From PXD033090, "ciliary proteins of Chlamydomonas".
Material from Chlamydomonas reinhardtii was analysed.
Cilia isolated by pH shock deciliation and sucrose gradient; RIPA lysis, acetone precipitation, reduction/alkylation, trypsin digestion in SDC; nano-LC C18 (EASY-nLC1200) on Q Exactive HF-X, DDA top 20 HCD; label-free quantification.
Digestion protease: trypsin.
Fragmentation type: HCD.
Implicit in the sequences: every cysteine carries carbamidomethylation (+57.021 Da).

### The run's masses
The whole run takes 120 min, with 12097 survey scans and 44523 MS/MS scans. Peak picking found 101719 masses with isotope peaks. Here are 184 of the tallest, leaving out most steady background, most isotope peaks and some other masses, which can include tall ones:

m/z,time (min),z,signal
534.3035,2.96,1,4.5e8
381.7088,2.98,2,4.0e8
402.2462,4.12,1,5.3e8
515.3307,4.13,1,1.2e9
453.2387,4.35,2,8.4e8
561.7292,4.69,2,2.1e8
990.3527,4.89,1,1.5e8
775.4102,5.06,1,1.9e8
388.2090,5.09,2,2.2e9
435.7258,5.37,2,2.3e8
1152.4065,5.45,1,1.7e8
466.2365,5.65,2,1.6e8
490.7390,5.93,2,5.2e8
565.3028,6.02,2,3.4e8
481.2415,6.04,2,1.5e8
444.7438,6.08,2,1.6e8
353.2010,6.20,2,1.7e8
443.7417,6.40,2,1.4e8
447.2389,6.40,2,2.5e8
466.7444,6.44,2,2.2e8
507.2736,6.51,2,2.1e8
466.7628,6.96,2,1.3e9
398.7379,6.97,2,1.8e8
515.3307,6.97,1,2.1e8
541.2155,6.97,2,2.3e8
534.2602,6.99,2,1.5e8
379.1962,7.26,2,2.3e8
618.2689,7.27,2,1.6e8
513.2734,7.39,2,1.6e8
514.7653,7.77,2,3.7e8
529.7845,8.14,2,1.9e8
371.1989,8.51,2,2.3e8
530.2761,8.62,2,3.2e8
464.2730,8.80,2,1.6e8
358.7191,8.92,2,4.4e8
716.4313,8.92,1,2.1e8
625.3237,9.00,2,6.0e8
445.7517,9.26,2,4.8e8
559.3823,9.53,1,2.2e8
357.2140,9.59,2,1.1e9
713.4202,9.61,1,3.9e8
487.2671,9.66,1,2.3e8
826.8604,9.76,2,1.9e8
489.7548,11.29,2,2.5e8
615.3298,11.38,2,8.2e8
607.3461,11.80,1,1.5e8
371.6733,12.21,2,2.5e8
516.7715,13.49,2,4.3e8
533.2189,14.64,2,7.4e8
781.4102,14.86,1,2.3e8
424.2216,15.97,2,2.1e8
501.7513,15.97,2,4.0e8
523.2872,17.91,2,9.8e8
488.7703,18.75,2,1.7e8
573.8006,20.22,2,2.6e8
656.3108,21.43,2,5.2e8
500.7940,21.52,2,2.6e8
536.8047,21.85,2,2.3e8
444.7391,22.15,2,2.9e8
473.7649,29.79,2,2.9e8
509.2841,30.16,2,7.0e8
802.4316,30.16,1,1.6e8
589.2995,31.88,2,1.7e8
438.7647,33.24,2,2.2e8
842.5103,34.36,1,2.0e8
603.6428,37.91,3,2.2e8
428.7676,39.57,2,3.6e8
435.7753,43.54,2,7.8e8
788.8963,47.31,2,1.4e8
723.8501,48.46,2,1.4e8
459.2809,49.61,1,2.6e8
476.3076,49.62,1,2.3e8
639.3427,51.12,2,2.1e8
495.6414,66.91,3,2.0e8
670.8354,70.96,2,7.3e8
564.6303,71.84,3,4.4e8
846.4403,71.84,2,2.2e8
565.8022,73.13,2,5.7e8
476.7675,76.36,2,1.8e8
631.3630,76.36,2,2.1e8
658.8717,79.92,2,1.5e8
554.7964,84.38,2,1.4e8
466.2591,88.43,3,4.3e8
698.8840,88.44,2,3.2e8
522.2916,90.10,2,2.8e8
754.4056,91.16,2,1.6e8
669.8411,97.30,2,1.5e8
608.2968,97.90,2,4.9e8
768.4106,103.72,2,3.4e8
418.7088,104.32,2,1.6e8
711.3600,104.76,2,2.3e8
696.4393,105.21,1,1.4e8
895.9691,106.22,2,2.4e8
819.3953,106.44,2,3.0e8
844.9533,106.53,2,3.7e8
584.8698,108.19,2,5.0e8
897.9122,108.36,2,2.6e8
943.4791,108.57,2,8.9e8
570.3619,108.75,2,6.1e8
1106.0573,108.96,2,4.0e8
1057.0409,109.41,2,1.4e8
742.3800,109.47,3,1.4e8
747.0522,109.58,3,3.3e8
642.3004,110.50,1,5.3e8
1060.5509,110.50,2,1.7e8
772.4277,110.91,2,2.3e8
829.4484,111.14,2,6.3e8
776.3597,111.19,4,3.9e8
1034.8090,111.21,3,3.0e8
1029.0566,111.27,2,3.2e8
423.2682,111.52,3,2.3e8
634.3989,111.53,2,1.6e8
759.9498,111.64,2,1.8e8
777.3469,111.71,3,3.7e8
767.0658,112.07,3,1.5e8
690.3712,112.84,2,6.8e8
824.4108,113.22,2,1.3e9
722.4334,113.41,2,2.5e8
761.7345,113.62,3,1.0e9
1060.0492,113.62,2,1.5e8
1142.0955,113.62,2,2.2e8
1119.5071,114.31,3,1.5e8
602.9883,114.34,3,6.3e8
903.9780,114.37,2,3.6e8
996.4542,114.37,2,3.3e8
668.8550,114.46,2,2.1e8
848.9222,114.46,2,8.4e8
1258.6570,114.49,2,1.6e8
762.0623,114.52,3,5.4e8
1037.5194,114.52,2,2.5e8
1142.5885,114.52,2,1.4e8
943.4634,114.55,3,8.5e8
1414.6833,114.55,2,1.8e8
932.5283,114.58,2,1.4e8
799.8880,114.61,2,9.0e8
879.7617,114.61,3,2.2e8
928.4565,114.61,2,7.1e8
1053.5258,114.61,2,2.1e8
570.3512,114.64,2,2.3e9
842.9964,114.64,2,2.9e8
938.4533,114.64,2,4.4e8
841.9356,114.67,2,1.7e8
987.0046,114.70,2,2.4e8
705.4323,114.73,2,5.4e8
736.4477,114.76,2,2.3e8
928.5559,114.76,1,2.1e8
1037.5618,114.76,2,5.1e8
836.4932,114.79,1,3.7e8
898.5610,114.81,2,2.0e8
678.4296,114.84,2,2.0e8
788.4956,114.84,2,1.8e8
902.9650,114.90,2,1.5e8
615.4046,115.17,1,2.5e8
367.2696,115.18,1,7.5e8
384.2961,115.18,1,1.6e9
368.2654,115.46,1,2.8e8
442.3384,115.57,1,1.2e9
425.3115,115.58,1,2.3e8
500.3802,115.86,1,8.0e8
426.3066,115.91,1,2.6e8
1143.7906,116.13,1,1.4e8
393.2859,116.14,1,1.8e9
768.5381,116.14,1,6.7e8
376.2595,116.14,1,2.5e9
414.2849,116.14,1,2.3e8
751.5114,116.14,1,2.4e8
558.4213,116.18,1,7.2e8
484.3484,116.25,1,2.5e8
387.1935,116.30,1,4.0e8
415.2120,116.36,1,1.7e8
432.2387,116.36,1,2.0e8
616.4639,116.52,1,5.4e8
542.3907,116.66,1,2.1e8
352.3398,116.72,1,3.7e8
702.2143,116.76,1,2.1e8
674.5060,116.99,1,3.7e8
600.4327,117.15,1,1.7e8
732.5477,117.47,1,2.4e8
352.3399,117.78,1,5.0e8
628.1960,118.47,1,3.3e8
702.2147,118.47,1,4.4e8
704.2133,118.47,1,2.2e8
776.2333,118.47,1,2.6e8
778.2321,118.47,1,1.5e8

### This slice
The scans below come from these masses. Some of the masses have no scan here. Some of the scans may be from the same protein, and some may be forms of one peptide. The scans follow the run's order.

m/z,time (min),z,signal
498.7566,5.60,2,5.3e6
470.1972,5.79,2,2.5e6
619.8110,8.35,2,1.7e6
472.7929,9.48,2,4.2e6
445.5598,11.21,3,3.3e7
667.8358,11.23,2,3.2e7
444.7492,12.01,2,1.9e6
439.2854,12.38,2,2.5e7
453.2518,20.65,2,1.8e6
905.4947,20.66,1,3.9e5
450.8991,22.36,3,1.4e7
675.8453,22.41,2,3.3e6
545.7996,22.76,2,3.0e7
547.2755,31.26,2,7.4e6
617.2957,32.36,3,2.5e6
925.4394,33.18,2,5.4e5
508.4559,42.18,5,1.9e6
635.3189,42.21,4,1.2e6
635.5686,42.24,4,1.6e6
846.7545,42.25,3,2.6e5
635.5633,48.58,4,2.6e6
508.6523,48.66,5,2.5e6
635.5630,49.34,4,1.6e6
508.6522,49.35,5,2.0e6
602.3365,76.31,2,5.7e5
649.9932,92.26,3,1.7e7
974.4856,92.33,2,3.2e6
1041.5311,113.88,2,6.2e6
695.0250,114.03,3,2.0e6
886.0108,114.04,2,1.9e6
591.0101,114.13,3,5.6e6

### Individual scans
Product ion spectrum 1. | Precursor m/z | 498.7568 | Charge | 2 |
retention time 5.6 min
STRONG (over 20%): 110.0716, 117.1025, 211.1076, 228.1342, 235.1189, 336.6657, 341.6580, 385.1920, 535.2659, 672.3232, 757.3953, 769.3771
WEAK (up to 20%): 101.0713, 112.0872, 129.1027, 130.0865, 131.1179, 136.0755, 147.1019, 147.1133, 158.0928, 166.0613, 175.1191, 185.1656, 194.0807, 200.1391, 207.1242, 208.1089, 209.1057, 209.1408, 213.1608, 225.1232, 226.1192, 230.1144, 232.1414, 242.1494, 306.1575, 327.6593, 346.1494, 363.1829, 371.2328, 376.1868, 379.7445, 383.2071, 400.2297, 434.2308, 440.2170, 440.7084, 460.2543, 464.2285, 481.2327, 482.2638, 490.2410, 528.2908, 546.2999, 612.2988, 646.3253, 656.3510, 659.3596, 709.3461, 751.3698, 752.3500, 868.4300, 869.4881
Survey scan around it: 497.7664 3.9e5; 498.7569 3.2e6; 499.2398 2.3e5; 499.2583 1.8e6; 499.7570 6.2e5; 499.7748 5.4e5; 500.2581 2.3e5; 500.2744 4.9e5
Plausible peptides: {"VQPHATMGR": "near certain"}
Peak identities: 101.0713 Imm-Q; 110.0716 Imm-H; 112.0872 Imm-R-NH3; 158.0928 y1-NH3; 175.1191 y1; 200.1391 a2; 207.1242 internal-PH-CO; 211.1076 b2-NH3; 226.1192 internal-QP; 228.1342 b2; 232.1414 y2; 235.1189 internal-PH; 306.1575 internal-PHA; 327.6593 y6-H2O²⁺; 336.6657 y6²⁺; 363.1829 y3; 376.1868 y7-H2O²⁺; 385.1920 y7²⁺; 440.2170 y8-H2O²⁺; 440.7084 y8-NH3²⁺; 464.2285 y4; 490.2410 precursor-NH3²⁺; 535.2659 y5; 672.3232 y6; 751.3698 y7-H2O; 752.3500 y7-NH3; 769.3771 y7

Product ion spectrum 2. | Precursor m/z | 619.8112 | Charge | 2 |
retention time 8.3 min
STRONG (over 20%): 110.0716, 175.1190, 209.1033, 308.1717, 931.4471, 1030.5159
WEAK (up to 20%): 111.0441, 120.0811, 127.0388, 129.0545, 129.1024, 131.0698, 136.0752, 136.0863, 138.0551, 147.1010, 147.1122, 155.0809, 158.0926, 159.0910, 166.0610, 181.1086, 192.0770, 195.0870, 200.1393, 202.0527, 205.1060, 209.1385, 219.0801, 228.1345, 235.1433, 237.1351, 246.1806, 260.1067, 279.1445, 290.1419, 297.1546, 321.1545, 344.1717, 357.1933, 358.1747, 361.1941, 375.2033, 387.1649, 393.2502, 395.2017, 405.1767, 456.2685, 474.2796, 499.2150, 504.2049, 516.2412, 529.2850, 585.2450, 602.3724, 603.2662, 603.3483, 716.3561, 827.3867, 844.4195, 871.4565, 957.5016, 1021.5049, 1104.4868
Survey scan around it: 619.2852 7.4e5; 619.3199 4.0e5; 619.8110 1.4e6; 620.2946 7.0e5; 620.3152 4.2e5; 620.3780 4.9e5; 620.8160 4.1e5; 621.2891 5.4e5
Plausible peptides: {"AHVSQLSPEDR": "near certain"}
Peak identities: 110.0716 Imm-H; 158.0926 y1-NH3; 175.1190 y1; 181.1086 a2; 209.1033 b2; 209.1385 internal-HV-CO; 237.1351 internal-HV; 308.1717 b3; 395.2017 b4; 499.2150 y4-NH3; 516.2412 y4; 716.3561 y6; 827.3867 y7-NH3; 844.4195 y7; 931.4471 y8; 1030.5159 y9

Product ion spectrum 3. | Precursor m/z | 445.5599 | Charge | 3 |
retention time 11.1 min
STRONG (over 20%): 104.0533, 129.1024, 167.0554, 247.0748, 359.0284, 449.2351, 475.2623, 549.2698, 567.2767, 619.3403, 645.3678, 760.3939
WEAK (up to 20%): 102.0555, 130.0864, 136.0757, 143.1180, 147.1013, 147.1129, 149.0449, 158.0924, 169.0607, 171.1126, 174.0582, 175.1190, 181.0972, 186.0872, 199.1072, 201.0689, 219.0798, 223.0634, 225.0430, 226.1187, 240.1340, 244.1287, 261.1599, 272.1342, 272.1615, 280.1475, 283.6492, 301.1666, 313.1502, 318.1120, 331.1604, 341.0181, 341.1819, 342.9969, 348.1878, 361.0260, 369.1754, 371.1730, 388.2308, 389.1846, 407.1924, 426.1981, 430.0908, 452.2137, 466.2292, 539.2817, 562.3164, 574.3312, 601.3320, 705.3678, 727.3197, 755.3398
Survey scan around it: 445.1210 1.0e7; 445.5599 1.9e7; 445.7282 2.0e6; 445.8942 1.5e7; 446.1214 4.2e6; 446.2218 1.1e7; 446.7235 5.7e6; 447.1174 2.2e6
Plausible peptides: {"EEKPTMGLTSNK": "near certain"}
Peak identities: 102.0555 a1; 104.0533 Imm-M; 129.1024 y1-H2O; 130.0864 y1-NH3; 147.1129 y1; 244.1287 y2-NH3; 272.1615 internal-GLT; 301.1666 y6-H2O²⁺; 331.1604 y3-NH3; 348.1878 y3; 369.1754 b3-H2O; 449.2351 y4; 466.2292 b4-H2O; 562.3164 y5; 567.2767 b5-H2O; 601.3320 y6-H2O; 619.3403 y6; 755.3398 b7-H2O

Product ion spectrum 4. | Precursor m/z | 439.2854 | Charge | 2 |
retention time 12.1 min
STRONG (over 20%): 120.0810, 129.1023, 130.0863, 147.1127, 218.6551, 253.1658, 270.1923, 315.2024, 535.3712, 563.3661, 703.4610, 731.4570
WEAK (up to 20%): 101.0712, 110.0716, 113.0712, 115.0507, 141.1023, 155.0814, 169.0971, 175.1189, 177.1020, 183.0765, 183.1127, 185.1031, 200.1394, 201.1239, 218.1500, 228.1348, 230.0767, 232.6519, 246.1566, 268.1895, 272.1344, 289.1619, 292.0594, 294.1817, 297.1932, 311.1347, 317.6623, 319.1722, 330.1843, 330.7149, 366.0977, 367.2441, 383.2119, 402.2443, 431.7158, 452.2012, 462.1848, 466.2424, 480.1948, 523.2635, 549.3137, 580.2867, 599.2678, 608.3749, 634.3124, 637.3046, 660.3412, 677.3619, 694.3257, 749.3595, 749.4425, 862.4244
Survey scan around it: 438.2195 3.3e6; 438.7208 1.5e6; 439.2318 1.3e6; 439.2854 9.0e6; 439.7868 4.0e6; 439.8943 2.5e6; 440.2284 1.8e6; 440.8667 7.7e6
Plausible peptides: {"IRPPVPAK": "near certain"}
Peak identities: 129.1023 y1-H2O; 130.0863 y1-NH3; 141.1023 internal-PA-CO; 147.1127 y1; 169.0971 internal-PA; 200.1394 y2-H2O; 201.1239 y2-NH3; 218.1500 y2; 232.6519 b4²⁺; 253.1658 b2-NH3; 270.1923 b2; 294.1817 internal-PPV; 297.1932 y3-H2O; 315.2024 y3; 330.7149 b6²⁺; 367.2441 b3; 535.3712 a5; 563.3661 b5; 608.3749 y6; 703.4610 a7; 731.4570 b7

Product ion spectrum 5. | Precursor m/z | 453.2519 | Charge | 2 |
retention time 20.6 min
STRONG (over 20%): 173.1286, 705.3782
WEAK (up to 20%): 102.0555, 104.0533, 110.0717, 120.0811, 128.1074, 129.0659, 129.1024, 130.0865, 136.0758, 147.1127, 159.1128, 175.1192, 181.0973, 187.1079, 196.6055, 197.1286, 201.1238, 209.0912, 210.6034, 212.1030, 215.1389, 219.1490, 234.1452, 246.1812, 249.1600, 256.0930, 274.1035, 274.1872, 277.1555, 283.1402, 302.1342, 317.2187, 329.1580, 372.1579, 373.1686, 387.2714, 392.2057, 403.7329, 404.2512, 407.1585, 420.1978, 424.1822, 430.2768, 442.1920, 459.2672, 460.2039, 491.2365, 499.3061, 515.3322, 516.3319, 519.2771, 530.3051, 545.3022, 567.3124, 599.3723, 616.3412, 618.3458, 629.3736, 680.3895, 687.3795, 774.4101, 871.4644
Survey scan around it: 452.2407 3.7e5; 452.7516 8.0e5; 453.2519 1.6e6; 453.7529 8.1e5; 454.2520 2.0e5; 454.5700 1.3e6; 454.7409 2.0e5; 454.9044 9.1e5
Plausible peptides: {"SLSVDSAVK": "near certain"}
Peak identities: 129.1024 y1-H2O; 130.0865 y1-NH3; 147.1127 y1; 173.1286 a2; 201.1238 b2; 246.1812 y2; 256.0930 internal-DSA-H2O; 274.1035 internal-DSA; 302.1342 internal-SVD; 317.2187 y3; 404.2512 y4; 519.2771 y5; 618.3458 y6; 705.3782 y7

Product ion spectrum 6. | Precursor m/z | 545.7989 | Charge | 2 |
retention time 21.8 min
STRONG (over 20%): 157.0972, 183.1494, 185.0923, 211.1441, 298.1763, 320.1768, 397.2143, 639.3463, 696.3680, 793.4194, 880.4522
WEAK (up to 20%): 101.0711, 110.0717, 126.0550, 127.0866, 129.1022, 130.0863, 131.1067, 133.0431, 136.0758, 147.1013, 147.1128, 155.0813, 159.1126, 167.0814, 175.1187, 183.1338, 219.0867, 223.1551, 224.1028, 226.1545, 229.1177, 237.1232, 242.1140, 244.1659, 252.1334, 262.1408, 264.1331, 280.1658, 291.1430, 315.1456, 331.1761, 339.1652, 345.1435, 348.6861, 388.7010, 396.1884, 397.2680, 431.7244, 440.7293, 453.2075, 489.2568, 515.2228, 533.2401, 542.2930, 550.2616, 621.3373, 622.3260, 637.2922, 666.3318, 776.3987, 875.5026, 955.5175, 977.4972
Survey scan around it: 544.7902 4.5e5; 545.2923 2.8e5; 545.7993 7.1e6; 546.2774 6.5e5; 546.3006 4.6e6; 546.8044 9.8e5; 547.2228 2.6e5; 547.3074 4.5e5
Plausible peptides: {"LPSPGPPSNPK": "near certain"}
Peak identities: 127.0866 internal-PG-CO; 129.1022 y1-H2O; 130.0863 y1-NH3; 147.1128 y1; 155.0813 internal-PG; 157.0972 internal-PS-CO; 167.0814 internal-PS-H2O; 183.1494 a2; 185.0923 internal-PS; 211.1441 b2; 224.1028 internal-SPG-H2O; 226.1545 y2-H2O; 242.1140 internal-SPG; 244.1659 y2; 252.1334 internal-PGP; 280.1658 b3-H2O; 298.1763 b3; 320.1768 y6²⁺; 339.1652 internal-PSPG; 348.6861 y7²⁺; 388.7010 y8-NH3²⁺; 396.1884 internal-PPSN; 397.2143 y8²⁺; 431.7244 y9-H2O²⁺; 440.7293 y9²⁺; 489.2568 y10²⁺; 542.2930 y5; 550.2616 internal-PGPPSN; 621.3373 y6-H2O; 622.3260 y6-NH3; 639.3463 y6; 696.3680 y7; 776.3987 y8-NH3; 793.4194 y8; 880.4522 y9; 977.4972 y10

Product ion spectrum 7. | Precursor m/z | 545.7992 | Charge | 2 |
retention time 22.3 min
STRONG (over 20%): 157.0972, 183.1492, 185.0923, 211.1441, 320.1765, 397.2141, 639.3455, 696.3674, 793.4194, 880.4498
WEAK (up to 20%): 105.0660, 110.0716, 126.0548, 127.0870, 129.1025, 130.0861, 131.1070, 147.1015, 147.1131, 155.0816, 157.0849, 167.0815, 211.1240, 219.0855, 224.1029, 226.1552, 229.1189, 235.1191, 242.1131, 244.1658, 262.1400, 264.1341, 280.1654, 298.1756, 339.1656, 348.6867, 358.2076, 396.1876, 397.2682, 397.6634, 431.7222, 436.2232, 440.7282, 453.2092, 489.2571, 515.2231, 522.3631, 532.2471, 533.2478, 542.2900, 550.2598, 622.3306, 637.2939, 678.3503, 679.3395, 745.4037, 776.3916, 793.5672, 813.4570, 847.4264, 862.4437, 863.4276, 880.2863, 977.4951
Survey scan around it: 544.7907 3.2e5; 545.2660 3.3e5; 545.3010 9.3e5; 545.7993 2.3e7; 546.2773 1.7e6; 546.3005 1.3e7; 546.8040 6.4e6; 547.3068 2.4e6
The same precursor as scan 6. Recurring here: scan 6's y7, y7²⁺, y8, y8²⁺, y9, y9²⁺, y10 and y10²⁺.
Plausible peptides: {"LPSPGPPSNPK": "near certain"}
Peak identities: 127.0870 internal-PG-CO; 129.1025 y1-H2O; 130.0861 y1-NH3; 147.1131 y1; 155.0816 internal-PG; 157.0972 internal-PS-CO; 167.0815 internal-PS-H2O; 183.1492 a2; 185.0923 internal-PS; 211.1441 b2; 224.1029 internal-SPG-H2O; 226.1552 y2-H2O; 242.1131 internal-SPG; 244.1658 y2; 280.1654 b3-H2O; 298.1756 b3; 320.1765 y6²⁺; 339.1656 internal-PSPG; 348.6867 y7²⁺; 358.2076 y3; 396.1876 internal-PPSN; 397.2141 y8²⁺; 431.7222 y9-H2O²⁺; 440.7282 y9²⁺; 489.2571 y10²⁺; 542.2900 y5; 550.2598 internal-PGPPSN; 639.3455 y6; 678.3503 y7-H2O; 679.3395 y7-NH3; 696.3674 y7; 776.3916 y8-NH3; 793.4194 y8; 847.4264 b9; 862.4437 y9-H2O; 863.4276 y9-NH3; 880.4498 y9; 977.4951 y10

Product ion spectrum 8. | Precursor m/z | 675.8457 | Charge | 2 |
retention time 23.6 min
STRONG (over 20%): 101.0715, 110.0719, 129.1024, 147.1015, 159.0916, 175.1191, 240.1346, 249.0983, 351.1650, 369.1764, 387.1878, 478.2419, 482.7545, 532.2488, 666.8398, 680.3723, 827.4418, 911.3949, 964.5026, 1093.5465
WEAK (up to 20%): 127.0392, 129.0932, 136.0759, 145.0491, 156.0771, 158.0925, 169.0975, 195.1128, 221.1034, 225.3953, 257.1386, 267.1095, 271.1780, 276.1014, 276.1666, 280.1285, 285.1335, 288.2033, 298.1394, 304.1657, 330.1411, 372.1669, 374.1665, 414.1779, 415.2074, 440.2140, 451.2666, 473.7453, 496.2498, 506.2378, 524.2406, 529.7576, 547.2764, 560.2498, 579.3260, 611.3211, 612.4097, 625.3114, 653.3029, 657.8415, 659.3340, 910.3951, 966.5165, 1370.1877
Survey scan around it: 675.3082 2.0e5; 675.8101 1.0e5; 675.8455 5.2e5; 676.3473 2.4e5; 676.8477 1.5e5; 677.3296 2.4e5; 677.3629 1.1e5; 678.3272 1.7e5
Plausible peptides: {"EKEHFTQYLR": "near certain"}
Peak identities: 101.0715 Imm-Q; 110.0719 Imm-H; 136.0759 Imm-Y; 158.0925 y1-NH3; 175.1191 y1; 240.1346 b2-H2O; 249.0983 internal-EH-H2O; 257.1386 internal-HF-CO; 267.1095 internal-EH; 271.1780 y2-NH3; 285.1335 internal-HF; 288.2033 y2; 369.1764 b3-H2O; 387.1878 b3; 414.1779 internal-EHF; 451.2666 y3; 473.7453 y7-H2O²⁺; 482.7545 y7²⁺; 506.2378 b4-H2O; 532.2488 b8²⁺; 547.2764 y8²⁺; 579.3260 y4; 611.3211 y9²⁺; 653.3029 b5-H2O; 666.8398 precursor-H2O²⁺; 680.3723 y5; 827.4418 y6; 964.5026 y7; 1093.5465 y8

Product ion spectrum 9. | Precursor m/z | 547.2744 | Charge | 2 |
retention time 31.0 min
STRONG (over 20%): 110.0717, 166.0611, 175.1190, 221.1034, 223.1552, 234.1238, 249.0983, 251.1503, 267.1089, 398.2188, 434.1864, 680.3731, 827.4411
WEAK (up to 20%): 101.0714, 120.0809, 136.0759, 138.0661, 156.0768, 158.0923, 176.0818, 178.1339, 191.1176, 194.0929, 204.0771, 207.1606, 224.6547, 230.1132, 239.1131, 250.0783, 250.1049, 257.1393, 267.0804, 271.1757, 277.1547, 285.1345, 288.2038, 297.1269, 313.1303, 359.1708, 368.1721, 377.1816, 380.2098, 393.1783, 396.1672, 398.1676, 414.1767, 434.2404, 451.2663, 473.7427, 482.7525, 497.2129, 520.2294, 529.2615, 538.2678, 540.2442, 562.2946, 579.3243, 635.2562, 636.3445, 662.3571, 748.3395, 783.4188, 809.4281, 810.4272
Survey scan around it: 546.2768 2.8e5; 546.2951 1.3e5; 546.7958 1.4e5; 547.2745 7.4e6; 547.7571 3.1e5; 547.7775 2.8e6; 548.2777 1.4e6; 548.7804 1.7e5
Relative to scan 8, the neutral mass is about 257.14 Da lighter. Shared peaks include that scan's y1, y2, y3, y4, y5, y6 and y7²⁺.
Plausible peptides: {"EHFTQYLR": "near certain"}
Peak identities: 101.0714 Imm-Q; 110.0717 Imm-H; 120.0809 Imm-F; 136.0759 Imm-Y; 158.0923 y1-NH3; 175.1190 y1; 230.1132 internal-TQ; 239.1131 a2; 249.0983 b2-H2O; 257.1393 internal-HF-CO; 267.1089 b2; 271.1757 y2-NH3; 277.1547 internal-YL; 285.1345 internal-HF; 288.2038 y2; 359.1708 internal-FTQ-H2O; 377.1816 internal-FTQ; 393.1783 internal-TQY; 396.1672 b3-H2O; 414.1767 b3; 434.2404 y3-NH3; 451.2663 y3; 482.7525 y7²⁺; 497.2129 b4-H2O; 538.2678 precursor-H2O²⁺; 540.2442 internal-FTQY; 562.2946 y4-NH3; 579.3243 y4; 662.3571 y5-H2O; 680.3731 y5; 809.4281 y6-H2O; 827.4411 y6

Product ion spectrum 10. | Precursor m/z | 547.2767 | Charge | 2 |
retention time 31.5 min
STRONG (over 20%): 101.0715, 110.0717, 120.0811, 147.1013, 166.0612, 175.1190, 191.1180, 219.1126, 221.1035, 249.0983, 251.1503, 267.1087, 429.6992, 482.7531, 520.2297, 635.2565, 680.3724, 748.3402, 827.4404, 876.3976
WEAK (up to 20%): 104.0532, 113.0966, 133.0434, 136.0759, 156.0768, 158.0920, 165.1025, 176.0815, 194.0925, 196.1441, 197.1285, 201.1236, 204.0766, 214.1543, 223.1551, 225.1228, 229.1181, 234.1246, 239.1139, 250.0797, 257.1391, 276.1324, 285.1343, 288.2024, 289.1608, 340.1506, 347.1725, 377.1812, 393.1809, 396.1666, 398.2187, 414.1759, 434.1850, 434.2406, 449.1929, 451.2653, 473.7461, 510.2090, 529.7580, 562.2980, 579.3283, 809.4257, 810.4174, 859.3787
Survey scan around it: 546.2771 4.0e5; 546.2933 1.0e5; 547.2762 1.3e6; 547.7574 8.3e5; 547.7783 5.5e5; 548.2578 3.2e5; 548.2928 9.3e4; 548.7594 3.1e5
The same precursor as scan 9. Shared peaks include scan 9's b3, y1, y2, y3, y4, y5, y6 and y7²⁺.
Plausible peptides: {"EHFTQYLR": "near certain"}
Peak identities: 101.0715 Imm-Q; 110.0717 Imm-H; 120.0811 Imm-F; 136.0759 Imm-Y; 158.0920 y1-NH3; 175.1190 y1; 239.1139 a2; 249.0983 b2-H2O; 257.1391 internal-HF-CO; 267.1087 b2; 285.1343 internal-HF; 288.2024 y2; 377.1812 internal-FTQ; 396.1666 b3-H2O; 414.1759 b3; 434.2406 y3-NH3; 451.2653 y3; 473.7461 y7-H2O²⁺; 482.7531 y7²⁺; 562.2980 y4-NH3; 579.3283 y4; 680.3724 y5; 809.4257 y6-H2O; 810.4174 y6-NH3; 827.4404 y6
Likely also present: AFQIDACGGR, charge 2, m/z 547.76; its peaks: 219.1126 b2; 289.1608 y3; 347.1725 b3; 449.1929 y4; 520.2297 y5; 635.2565 y6; 748.3402 y7; 876.3976 y8

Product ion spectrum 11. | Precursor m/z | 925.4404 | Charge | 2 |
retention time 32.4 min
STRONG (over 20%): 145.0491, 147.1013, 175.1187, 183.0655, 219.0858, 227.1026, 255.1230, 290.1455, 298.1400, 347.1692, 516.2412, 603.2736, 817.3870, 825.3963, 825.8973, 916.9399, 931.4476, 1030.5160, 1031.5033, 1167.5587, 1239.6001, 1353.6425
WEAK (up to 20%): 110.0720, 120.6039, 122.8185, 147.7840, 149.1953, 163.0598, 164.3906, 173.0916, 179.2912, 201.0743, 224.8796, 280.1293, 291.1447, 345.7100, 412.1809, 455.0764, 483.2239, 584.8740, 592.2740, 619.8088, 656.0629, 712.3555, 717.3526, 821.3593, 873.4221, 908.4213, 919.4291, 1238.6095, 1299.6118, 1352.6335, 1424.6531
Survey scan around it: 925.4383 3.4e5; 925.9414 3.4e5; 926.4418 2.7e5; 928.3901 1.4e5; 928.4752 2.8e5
Compared with scan 2, this peptide measures about 611.26 Da heavier. The peaks in common include scan 2's y1, y4, y8 and y9. Shifted by that mass: that scan's b3 to 919.4291 (b9 here).
Plausible peptides: {"EAPEANAHVSQLSPEDR": "near certain"}
Peak identities: 110.0720 Imm-H; 173.0916 a2; 175.1187 y1; 227.1026 internal-PE; 280.1293 b3-H2O; 290.1455 y2; 298.1400 b3; 412.1809 internal-PEAN; 516.2412 y4; 603.2736 y5; 619.8088 y11²⁺; 712.3555 y13²⁺; 825.3963 y15²⁺; 919.4291 b9; 931.4476 y8; 1030.5160 y9; 1238.6095 y11

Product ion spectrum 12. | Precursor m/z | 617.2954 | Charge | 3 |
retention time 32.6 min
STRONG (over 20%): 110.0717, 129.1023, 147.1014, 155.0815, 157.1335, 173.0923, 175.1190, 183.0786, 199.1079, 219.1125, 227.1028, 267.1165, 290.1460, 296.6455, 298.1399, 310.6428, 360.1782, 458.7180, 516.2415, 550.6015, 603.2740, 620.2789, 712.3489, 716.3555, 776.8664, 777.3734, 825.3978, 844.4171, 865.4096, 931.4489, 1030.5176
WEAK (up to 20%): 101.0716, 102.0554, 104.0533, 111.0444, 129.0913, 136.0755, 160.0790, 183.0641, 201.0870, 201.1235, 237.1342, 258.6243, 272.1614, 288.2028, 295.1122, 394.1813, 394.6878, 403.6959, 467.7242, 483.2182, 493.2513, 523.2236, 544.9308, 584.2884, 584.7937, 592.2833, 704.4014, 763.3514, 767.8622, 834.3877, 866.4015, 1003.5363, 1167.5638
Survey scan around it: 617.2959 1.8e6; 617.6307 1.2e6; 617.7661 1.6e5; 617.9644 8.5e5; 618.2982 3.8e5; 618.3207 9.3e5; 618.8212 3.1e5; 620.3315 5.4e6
Same neutral mass as scan 11, at another charge and at about the same time. Recurring here: that scan's y1, y2, y4, y5, y8, y9, y13²⁺ and y15²⁺.
Plausible peptides: {"EAPEANAHVSQLSPEDR": "near certain"}
Peak identities: 101.0716 Imm-Q; 102.0554 a1; 110.0717 Imm-H; 173.0923 a2; 175.1190 y1; 183.0786 b2-H2O; 199.1079 internal-PE-CO; 201.0870 b2; 201.1235 internal-LS; 227.1028 internal-PE; 237.1342 internal-HV; 258.6243 y4²⁺; 290.1460 y2; 298.1399 b3; 394.1813 internal-ANAH; 483.2182 internal-PEANA; 516.2415 y4; 550.6015 y15³⁺; 584.2884 y10²⁺; 584.7937 y10²⁺ 13C; 603.2740 y5; 620.2789 internal-PEANAH; 712.3489 y13²⁺; 716.3555 y6; 767.8622 y14-H2O²⁺; 776.8664 y14²⁺; 777.3734 y14²⁺ 13C; 825.3978 y15²⁺; 844.4171 y7; 931.4489 y8; 1030.5176 y9

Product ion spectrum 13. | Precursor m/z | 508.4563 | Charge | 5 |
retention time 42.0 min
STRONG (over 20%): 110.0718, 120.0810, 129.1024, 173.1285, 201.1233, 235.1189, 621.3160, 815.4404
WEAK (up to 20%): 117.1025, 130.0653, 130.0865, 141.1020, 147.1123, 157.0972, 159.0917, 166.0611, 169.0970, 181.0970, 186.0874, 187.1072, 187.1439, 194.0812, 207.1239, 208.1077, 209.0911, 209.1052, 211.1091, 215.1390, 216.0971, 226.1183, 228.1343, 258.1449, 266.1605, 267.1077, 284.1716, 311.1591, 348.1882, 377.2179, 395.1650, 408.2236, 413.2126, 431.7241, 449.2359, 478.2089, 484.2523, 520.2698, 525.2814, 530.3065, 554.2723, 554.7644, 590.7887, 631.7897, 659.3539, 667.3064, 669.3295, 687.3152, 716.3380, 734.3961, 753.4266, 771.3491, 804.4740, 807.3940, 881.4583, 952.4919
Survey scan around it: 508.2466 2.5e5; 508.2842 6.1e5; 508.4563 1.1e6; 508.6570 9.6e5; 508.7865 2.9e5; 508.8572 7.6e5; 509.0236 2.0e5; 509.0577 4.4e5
Plausible peptides: {"VQPHATMGRPDGANGPAFLHAHEK": "very likely"}
Peak identities: 110.0718 Imm-H; 120.0810 Imm-F; 129.1024 y1-H2O; 130.0865 y1-NH3; 147.1123 y1; 211.1091 b2-NH3; 226.1183 internal-GPA; 228.1343 b2; 258.1449 y2-H2O; 311.1591 y5²⁺; 413.2126 y3; 484.2523 y4; 525.2814 y9²⁺; 621.3160 y5; 669.3295 y19³⁺; 734.3961 y6; 881.4583 y7; 952.4919 y8

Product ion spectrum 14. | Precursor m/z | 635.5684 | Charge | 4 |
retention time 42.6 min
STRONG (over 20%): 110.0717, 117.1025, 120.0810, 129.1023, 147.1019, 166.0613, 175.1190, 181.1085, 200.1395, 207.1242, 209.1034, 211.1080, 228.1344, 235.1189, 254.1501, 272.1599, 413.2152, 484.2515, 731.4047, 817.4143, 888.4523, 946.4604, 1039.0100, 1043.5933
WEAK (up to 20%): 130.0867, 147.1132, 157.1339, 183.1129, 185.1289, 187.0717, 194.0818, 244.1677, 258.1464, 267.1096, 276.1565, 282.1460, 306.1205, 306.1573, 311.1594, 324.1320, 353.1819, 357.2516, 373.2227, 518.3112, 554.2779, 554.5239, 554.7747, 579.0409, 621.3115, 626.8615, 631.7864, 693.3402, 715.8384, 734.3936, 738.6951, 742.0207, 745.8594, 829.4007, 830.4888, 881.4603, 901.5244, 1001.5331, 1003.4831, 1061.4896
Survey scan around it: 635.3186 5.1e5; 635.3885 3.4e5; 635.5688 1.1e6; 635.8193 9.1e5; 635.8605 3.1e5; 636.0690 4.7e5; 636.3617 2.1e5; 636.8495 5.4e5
Plausible peptides: {"VQPHATMGRPDGANGPAFLHAHEK picked at isotope +1": "very likely"}
Peak identities: 110.0717 Imm-H; 120.0810 Imm-F; 129.1023 y1-H2O; 130.0867 y1-NH3; 147.1132 y1; 200.1395 a2; 211.1080 b2-NH3; 228.1344 b2; 258.1464 y2-H2O; 276.1565 y2; 306.1573 internal-PHA; 311.1594 y5²⁺; 413.2152 y3; 484.2515 y4; 621.3115 y5; 734.3936 y6; 738.6951 y21³⁺; 829.4007 b17²⁺; 881.4603 y7; 1003.4831 y19²⁺; 1039.0100 y20²⁺

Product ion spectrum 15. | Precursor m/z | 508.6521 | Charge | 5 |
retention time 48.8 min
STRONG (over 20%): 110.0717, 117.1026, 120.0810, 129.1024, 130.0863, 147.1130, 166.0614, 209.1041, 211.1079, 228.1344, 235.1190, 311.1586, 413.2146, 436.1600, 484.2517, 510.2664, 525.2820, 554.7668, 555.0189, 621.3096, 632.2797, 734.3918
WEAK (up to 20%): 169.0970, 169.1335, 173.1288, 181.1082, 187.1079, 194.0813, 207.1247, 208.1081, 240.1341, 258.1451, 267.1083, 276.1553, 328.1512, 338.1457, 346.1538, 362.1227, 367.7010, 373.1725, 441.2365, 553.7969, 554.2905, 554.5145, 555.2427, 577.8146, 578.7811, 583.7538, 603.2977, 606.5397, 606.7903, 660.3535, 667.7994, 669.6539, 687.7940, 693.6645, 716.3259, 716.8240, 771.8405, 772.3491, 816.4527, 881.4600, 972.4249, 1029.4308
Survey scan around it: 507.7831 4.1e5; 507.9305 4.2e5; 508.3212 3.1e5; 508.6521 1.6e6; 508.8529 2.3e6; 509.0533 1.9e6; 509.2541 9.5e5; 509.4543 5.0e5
Compared with scan 13, this peptide measures about 0.98 Da heavier. The peaks in common include scan 13's y1, y3, y4, y5, y5²⁺, y6, y7 and y9²⁺. Shifted by that mass, divided by the ion's charge: that scan's y19³⁺ to 669.6539.
Plausible peptides: {"VQPHATMGRPDGAN[Deamidated]GPAFLHAHEK": "likely"}
Peak identities: 110.0717 Imm-H; 120.0810 Imm-F; 129.1024 y1-H2O; 130.0863 y1-NH3; 147.1130 y1; 169.0970 internal-PA; 181.1082 internal-HA-CO; 207.1247 internal-PH-CO; 209.1041 internal-HA; 211.1079 b2-NH3; 228.1344 b2; 235.1190 internal-PH; 258.1451 y2-H2O; 267.1083 internal-HE; 276.1553 y2; 311.1586 y5²⁺; 338.1457 internal-AHE; 367.7010 y6²⁺; 413.2146 y3; 441.2365 y7²⁺; 484.2517 y4; 525.2820 y9²⁺; 553.7969 y10²⁺; 603.2977 y5-H2O; 621.3096 y5; 669.6539 y19³⁺; 734.3918 y6; 881.4600 y7

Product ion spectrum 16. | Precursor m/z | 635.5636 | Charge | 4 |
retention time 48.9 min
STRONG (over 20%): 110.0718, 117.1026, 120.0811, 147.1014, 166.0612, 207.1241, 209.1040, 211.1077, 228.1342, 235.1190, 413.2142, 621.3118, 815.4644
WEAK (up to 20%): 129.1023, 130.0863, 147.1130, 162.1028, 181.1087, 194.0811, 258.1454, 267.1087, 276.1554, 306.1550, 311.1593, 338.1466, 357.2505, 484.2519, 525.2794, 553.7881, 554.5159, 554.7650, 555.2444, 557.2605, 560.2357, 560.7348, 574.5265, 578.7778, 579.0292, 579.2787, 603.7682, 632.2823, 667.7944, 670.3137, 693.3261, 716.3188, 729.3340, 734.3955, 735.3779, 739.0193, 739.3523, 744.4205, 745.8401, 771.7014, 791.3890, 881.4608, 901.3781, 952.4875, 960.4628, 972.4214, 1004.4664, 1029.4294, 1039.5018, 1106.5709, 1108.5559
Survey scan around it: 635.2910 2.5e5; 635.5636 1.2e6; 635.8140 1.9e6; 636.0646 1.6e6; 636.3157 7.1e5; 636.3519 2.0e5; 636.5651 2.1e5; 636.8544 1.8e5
Relative to scan 13, the neutral mass is about 0.98 Da heavier. The peaks in common include scan 13's y1, y3, y4, y5, y5²⁺, y6, y7 and y9²⁺.
Plausible peptides: {"VQPHATMGRPDGAN[Deamidated]GPAFLHAHEK": "very likely"}
Peak identities: 110.0718 Imm-H; 120.0811 Imm-F; 129.1023 y1-H2O; 130.0863 y1-NH3; 147.1130 y1; 181.1087 internal-HA-CO; 207.1241 internal-PH-CO; 209.1040 internal-HA; 211.1077 b2-NH3; 228.1342 b2; 235.1190 internal-PH; 258.1454 y2-H2O; 267.1087 internal-HE; 276.1554 y2; 306.1550 internal-PHA; 311.1593 y5²⁺; 338.1466 internal-AHE; 413.2142 y3; 484.2519 y4; 525.2794 y9²⁺; 553.7881 y10²⁺; 554.5159 y21⁴⁺; 554.7650 y21⁴⁺ 13C; 578.7778 y22⁴⁺; 579.0292 y22⁴⁺ 13C; 579.2787 y22⁴⁺ 13C2; 621.3118 y5; 693.3261 y20³⁺; 734.3955 y6; 739.0193 y21³⁺; 739.3523 y21³⁺ 13C; 745.8401 b15²⁺; 881.4608 y7; 1039.5018 y20²⁺; 1106.5709 y10

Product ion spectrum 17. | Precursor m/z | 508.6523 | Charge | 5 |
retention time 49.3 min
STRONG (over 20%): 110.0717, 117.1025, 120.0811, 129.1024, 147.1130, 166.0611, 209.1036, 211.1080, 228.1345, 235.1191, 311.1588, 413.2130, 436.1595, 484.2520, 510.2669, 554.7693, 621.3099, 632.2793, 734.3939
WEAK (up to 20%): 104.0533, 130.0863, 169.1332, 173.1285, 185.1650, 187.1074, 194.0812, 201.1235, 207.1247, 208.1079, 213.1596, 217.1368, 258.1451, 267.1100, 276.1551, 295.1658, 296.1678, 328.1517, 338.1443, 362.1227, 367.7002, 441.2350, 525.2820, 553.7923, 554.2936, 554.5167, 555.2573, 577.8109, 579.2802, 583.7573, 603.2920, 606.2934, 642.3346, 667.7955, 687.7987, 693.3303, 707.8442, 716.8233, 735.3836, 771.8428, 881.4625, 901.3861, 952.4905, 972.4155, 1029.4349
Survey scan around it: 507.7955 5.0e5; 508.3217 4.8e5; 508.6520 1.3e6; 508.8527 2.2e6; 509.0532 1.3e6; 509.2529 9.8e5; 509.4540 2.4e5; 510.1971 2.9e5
Same neutral mass as scan 16, in a different charge state and at about the same time. The peaks in common include scan 16's y4, y5, y5²⁺, y6, y7, y9²⁺, y10²⁺ and y20³⁺.
Plausible peptides: {"VQPHATMGRPDGAN[Deamidated]GPAFLHAHEK": "very likely"}
Peak identities: 104.0533 Imm-M; 110.0717 Imm-H; 120.0811 Imm-F; 129.1024 y1-H2O; 130.0863 y1-NH3; 147.1130 y1; 207.1247 internal-PH-CO; 209.1036 internal-HA; 211.1080 b2-NH3; 228.1345 b2; 235.1191 internal-PH; 258.1451 y2-H2O; 267.1100 internal-HE; 276.1551 y2; 311.1588 y5²⁺; 338.1443 internal-AHE; 367.7002 y6²⁺; 413.2130 y3; 441.2350 y7²⁺; 484.2520 y4; 525.2820 y9²⁺; 553.7923 y10²⁺; 554.2936 y10²⁺ 13C; 621.3099 y5; 693.3303 y20³⁺; 734.3939 y6; 881.4625 y7; 952.4905 y8

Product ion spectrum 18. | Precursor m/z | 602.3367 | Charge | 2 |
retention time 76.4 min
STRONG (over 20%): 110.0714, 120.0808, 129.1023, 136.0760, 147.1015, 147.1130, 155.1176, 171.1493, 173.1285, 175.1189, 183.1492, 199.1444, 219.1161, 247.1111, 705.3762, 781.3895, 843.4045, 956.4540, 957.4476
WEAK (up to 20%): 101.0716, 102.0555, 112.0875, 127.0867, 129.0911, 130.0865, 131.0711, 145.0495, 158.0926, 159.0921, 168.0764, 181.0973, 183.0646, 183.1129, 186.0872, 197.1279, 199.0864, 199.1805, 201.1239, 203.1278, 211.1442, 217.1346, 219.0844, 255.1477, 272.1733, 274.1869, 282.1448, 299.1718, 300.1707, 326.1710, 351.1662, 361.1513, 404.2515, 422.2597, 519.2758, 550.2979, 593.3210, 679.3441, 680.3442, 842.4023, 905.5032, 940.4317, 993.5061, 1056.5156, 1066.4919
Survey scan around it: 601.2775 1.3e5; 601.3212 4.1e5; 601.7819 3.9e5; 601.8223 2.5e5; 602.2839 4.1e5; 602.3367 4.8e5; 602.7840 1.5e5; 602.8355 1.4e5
Relative to scan 5, this peptide measures about 298.17 Da heavier. The peaks in common include scan 5's y1, y4, y5 and y7.
Plausible peptides: {"QGLSLSVDSAVK": "near certain"}
Peak identities: 101.0716 a1; 129.1023 y1-H2O; 130.0865 y1-NH3; 147.1130 y1; 158.0926 a2; 168.0764 b2-H2O; 186.0872 b2; 282.1448 b3-NH3; 299.1718 b3; 404.2515 y4; 519.2758 y5; 593.3210 precursor-H2O²⁺; 705.3762 y7; 905.5032 y9

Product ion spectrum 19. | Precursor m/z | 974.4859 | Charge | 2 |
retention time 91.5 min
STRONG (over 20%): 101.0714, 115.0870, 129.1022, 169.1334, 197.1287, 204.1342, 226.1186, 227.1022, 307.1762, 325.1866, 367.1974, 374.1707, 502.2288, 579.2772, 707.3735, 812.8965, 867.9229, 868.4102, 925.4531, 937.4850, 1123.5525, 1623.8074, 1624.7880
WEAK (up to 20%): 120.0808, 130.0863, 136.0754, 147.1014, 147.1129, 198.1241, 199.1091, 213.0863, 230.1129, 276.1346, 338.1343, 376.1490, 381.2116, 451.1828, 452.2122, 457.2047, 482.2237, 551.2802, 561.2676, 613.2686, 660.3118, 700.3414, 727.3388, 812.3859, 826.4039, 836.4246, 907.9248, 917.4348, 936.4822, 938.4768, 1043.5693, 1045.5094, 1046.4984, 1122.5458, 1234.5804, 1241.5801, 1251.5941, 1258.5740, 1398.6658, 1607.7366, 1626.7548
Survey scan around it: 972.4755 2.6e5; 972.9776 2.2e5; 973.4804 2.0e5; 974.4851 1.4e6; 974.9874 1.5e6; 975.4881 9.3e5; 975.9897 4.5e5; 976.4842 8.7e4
Plausible peptides: {"VPQPEFQWTQKPDYGK": "near certain"}
Peak identities: 101.0714 Imm-Q; 120.0808 Imm-F; 129.1022 y1-H2O; 130.0863 y1-NH3; 136.0754 Imm-Y; 147.1129 y1; 169.1334 a2; 197.1287 b2; 204.1342 y2; 307.1762 b3-H2O; 325.1866 b3; 367.1974 y3; 374.1707 internal-PEF; 376.1490 internal-PDY; 452.2122 internal-PQPE; 482.2237 y4; 502.2288 internal-QPEF; 551.2802 b5; 561.2676 y5-H2O; 579.2772 y5; 707.3735 y6; 727.3388 internal-PQPEFQ; 812.3859 y13²⁺; 826.4039 b7; 936.4822 y8; 1122.5458 y9; 1241.5801 b10

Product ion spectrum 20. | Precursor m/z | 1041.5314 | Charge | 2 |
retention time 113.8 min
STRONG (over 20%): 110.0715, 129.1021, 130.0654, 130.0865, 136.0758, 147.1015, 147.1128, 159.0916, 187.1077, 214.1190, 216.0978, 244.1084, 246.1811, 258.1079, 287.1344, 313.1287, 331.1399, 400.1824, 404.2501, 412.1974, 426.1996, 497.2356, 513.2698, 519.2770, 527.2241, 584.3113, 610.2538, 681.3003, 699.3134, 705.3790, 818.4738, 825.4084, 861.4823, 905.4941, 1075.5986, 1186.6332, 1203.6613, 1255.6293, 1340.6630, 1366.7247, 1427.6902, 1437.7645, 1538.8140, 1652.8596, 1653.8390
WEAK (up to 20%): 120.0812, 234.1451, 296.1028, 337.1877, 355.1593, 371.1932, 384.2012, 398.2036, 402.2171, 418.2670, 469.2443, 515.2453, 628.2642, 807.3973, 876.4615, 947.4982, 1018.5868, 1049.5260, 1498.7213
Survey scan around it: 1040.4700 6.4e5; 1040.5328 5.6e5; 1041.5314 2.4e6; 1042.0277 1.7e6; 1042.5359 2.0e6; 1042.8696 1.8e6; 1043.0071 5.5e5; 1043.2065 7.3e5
Relative to scan 18, this peptide measures about 878.39 Da heavier. Recurring here: that scan's y1, y4, y5, y7 and y9.
Plausible peptides: {"WGSVNTAYQGLSLSVDSAVK": "near certain"}
Peak identities: 129.1021 y1-H2O; 130.0865 y1-NH3; 136.0758 Imm-Y; 147.1128 y1; 159.0916 Imm-W; 187.1077 internal-SV; 214.1190 internal-VN; 216.0978 internal-NT; 244.1084 b2; 246.1811 y2; 287.1344 internal-NTA; 313.1287 b3-H2O; 331.1399 b3; 404.2501 y4; 412.1974 b4-H2O; 519.2770 y5; 527.2241 b5-NH3; 628.2642 b6-NH3; 699.3134 b7-NH3; 705.3790 y7; 818.4738 y8; 876.4615 y17²⁺; 905.4941 y9; 1018.5868 y10; 1075.5986 y11; 1186.6332 y12-NH3; 1203.6613 y12; 1366.7247 y13; 1437.7645 y14; 1538.8140 y15; 1652.8596 y16

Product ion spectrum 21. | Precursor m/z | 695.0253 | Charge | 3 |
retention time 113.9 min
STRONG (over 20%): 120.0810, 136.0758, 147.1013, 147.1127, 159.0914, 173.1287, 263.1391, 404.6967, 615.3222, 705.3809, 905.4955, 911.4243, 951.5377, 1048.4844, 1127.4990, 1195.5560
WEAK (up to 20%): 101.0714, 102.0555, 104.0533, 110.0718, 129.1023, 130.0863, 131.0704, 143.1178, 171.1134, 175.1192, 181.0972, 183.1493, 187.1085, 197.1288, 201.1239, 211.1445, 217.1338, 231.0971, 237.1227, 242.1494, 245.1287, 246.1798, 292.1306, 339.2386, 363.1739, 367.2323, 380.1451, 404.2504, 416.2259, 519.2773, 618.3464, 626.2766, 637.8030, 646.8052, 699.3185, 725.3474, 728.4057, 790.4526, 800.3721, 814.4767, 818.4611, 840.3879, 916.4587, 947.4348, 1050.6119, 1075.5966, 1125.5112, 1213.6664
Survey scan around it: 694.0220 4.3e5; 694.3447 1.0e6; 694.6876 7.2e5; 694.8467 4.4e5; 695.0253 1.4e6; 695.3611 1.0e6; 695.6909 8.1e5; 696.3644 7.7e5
Plausible peptides: {"WGSVNTAYQGLSLSVDSAVK picked at isotope +1": "very likely"}
Peak identities: 101.0714 Imm-Q; 129.1023 y1-H2O; 130.0863 y1-NH3; 136.0758 Imm-Y; 147.1127 y1; 159.0914 Imm-W; 246.1798 y2; 404.2504 y4; 519.2773 y5; 618.3464 y6; 705.3809 y7; 818.4611 y8; 905.4955 y9; 1075.5966 y11

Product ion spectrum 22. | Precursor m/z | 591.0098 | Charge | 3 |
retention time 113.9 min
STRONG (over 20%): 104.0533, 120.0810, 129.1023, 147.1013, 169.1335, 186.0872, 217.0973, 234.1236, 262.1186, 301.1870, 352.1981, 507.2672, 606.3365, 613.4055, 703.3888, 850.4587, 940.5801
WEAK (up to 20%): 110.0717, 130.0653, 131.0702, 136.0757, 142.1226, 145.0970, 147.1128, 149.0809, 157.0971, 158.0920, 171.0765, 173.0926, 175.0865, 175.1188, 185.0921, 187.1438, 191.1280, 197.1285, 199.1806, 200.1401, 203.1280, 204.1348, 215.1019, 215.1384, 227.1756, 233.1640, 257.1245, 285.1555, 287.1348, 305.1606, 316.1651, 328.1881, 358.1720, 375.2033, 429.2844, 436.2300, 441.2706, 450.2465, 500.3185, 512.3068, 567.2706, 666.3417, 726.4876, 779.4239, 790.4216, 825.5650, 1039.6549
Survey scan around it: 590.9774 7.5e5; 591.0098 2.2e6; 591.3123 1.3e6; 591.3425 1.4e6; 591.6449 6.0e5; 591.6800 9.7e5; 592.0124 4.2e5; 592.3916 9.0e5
Plausible peptides: {"NFITANAVDVILAKPGK": "near certain"}
Peak identities: 120.0810 Imm-F; 129.1023 y1-H2O; 147.1128 y1; 204.1348 y2; 234.1236 a2; 257.1245 internal-ANA; 262.1186 b2; 285.1555 internal-NAV; 287.1348 internal-TAN; 301.1870 y3; 328.1881 internal-DVI; 358.1720 b3-NH3; 375.2033 b3; 429.2844 y4; 441.2706 internal-DVIL; 500.3185 y5; 613.4055 y6; 726.4876 y7; 825.5650 y8; 940.5801 y9; 1039.6549 y10

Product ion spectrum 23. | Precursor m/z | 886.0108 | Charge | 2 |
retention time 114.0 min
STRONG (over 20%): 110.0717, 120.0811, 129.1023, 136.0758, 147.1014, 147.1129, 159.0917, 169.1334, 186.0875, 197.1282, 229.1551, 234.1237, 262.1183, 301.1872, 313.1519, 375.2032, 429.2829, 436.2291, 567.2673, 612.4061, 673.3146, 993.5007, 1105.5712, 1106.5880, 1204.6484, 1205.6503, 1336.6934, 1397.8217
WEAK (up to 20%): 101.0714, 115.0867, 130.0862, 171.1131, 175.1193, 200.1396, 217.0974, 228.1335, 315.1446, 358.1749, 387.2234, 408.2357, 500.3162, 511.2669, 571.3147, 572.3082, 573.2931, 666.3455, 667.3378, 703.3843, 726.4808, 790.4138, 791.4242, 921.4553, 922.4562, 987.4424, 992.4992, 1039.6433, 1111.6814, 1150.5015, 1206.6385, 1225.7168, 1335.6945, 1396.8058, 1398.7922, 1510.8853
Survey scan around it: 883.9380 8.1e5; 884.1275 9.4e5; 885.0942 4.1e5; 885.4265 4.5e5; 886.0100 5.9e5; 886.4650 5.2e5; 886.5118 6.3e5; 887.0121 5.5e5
The same neutral mass as scan 22, in a different charge state and at about the same time. The peaks in common include that scan's b2, b3, y1, y3, y4, y5, y7 and y10.
Plausible peptides: {"NFITANAVDVILAKPGK": "near certain"}
Peak identities: 120.0811 Imm-F; 129.1023 y1-H2O; 130.0862 y1-NH3; 147.1129 y1; 234.1237 a2; 262.1183 b2; 301.1872 y3; 358.1749 b3-NH3; 375.2032 b3; 429.2829 y4; 500.3162 y5; 726.4808 y7; 1039.6433 y10; 1396.8058 y14

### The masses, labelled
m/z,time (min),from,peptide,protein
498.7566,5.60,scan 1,VQPHATMGR,Uncharacterized protein (A8J098)
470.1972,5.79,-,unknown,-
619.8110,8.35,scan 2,AHVSQLSPEDR,Uncharacterized protein (A8J098)
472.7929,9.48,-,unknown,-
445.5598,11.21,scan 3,EEKPTMGLTSNK,Uncharacterized protein (A8J098)
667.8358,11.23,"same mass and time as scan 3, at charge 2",EEKPTMGLTSNK,Uncharacterized protein (A8J098)
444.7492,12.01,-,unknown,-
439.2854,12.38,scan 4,IRPPVPAK,Uncharacterized protein (A8J098)
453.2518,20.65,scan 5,SLSVDSAVK,Uncharacterized protein (A8J098)
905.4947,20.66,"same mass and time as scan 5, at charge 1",SLSVDSAVK,Uncharacterized protein (A8J098)
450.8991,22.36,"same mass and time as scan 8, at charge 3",EKEHFTQYLR,Uncharacterized protein (A8J098)
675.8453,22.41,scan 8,EKEHFTQYLR,Uncharacterized protein (A8J098)
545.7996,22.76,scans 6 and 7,LPSPGPPSNPK,Uncharacterized protein (A8J098)
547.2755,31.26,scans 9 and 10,EHFTQYLR,Uncharacterized protein (A8J098)
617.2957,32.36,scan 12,EAPEANAHVSQLSPEDR,Uncharacterized protein (A8J098)
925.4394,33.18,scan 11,EAPEANAHVSQLSPEDR,Uncharacterized protein (A8J098)
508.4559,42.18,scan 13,VQPHATMGRPDGANGPAFLHAHEK,Uncharacterized protein (A8J098)
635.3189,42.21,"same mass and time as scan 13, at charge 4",VQPHATMGRPDGANGPAFLHAHEK,Uncharacterized protein (A8J098)
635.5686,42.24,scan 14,VQPHATMGRPDGANGPAFLHAHEK picked at isotope +1,Uncharacterized protein (A8J098)
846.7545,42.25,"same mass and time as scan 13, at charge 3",VQPHATMGRPDGANGPAFLHAHEK,Uncharacterized protein (A8J098)
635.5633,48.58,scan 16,VQPHATMGRPDGAN[Deamidated]GPAFLHAHEK,Uncharacterized protein (A8J098)
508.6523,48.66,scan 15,VQPHATMGRPDGAN[Deamidated]GPAFLHAHEK (uncertain),"Uncharacterized protein (A8J098), if the peptide is right"
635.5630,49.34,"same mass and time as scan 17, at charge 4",VQPHATMGRPDGAN[Deamidated]GPAFLHAHEK,Uncharacterized protein (A8J098)
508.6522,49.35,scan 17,VQPHATMGRPDGAN[Deamidated]GPAFLHAHEK,Uncharacterized protein (A8J098)
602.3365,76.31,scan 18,QGLSLSVDSAVK,Uncharacterized protein (A8J098)
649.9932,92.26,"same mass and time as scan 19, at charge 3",VPQPEFQWTQKPDYGK,Uncharacterized protein (A8J098)
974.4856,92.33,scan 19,VPQPEFQWTQKPDYGK,Uncharacterized protein (A8J098)
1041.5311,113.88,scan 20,WGSVNTAYQGLSLSVDSAVK,Uncharacterized protein (A8J098)
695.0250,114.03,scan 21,WGSVNTAYQGLSLSVDSAVK picked at isotope +1,Uncharacterized protein (A8J098)
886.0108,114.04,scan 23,NFITANAVDVILAKPGK,Uncharacterized protein (A8J098)
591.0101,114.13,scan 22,NFITANAVDVILAKPGK,Uncharacterized protein (A8J098)

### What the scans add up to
- Scans 1, 2, 3, 4, 5, 6, 7, 8, 9, 10, 11, 12, 13, 14, 16, 17, 18, 19, 20, 21, 22 and 23: 14 peptides of Uncharacterized protein (CHLRE_09g393954v5, A8J098). These scans cover residues 43-66, 70-80, 83-135, 150-159, 162-178 and 189-208 of its 240 residues. Scan 15 may belong here too.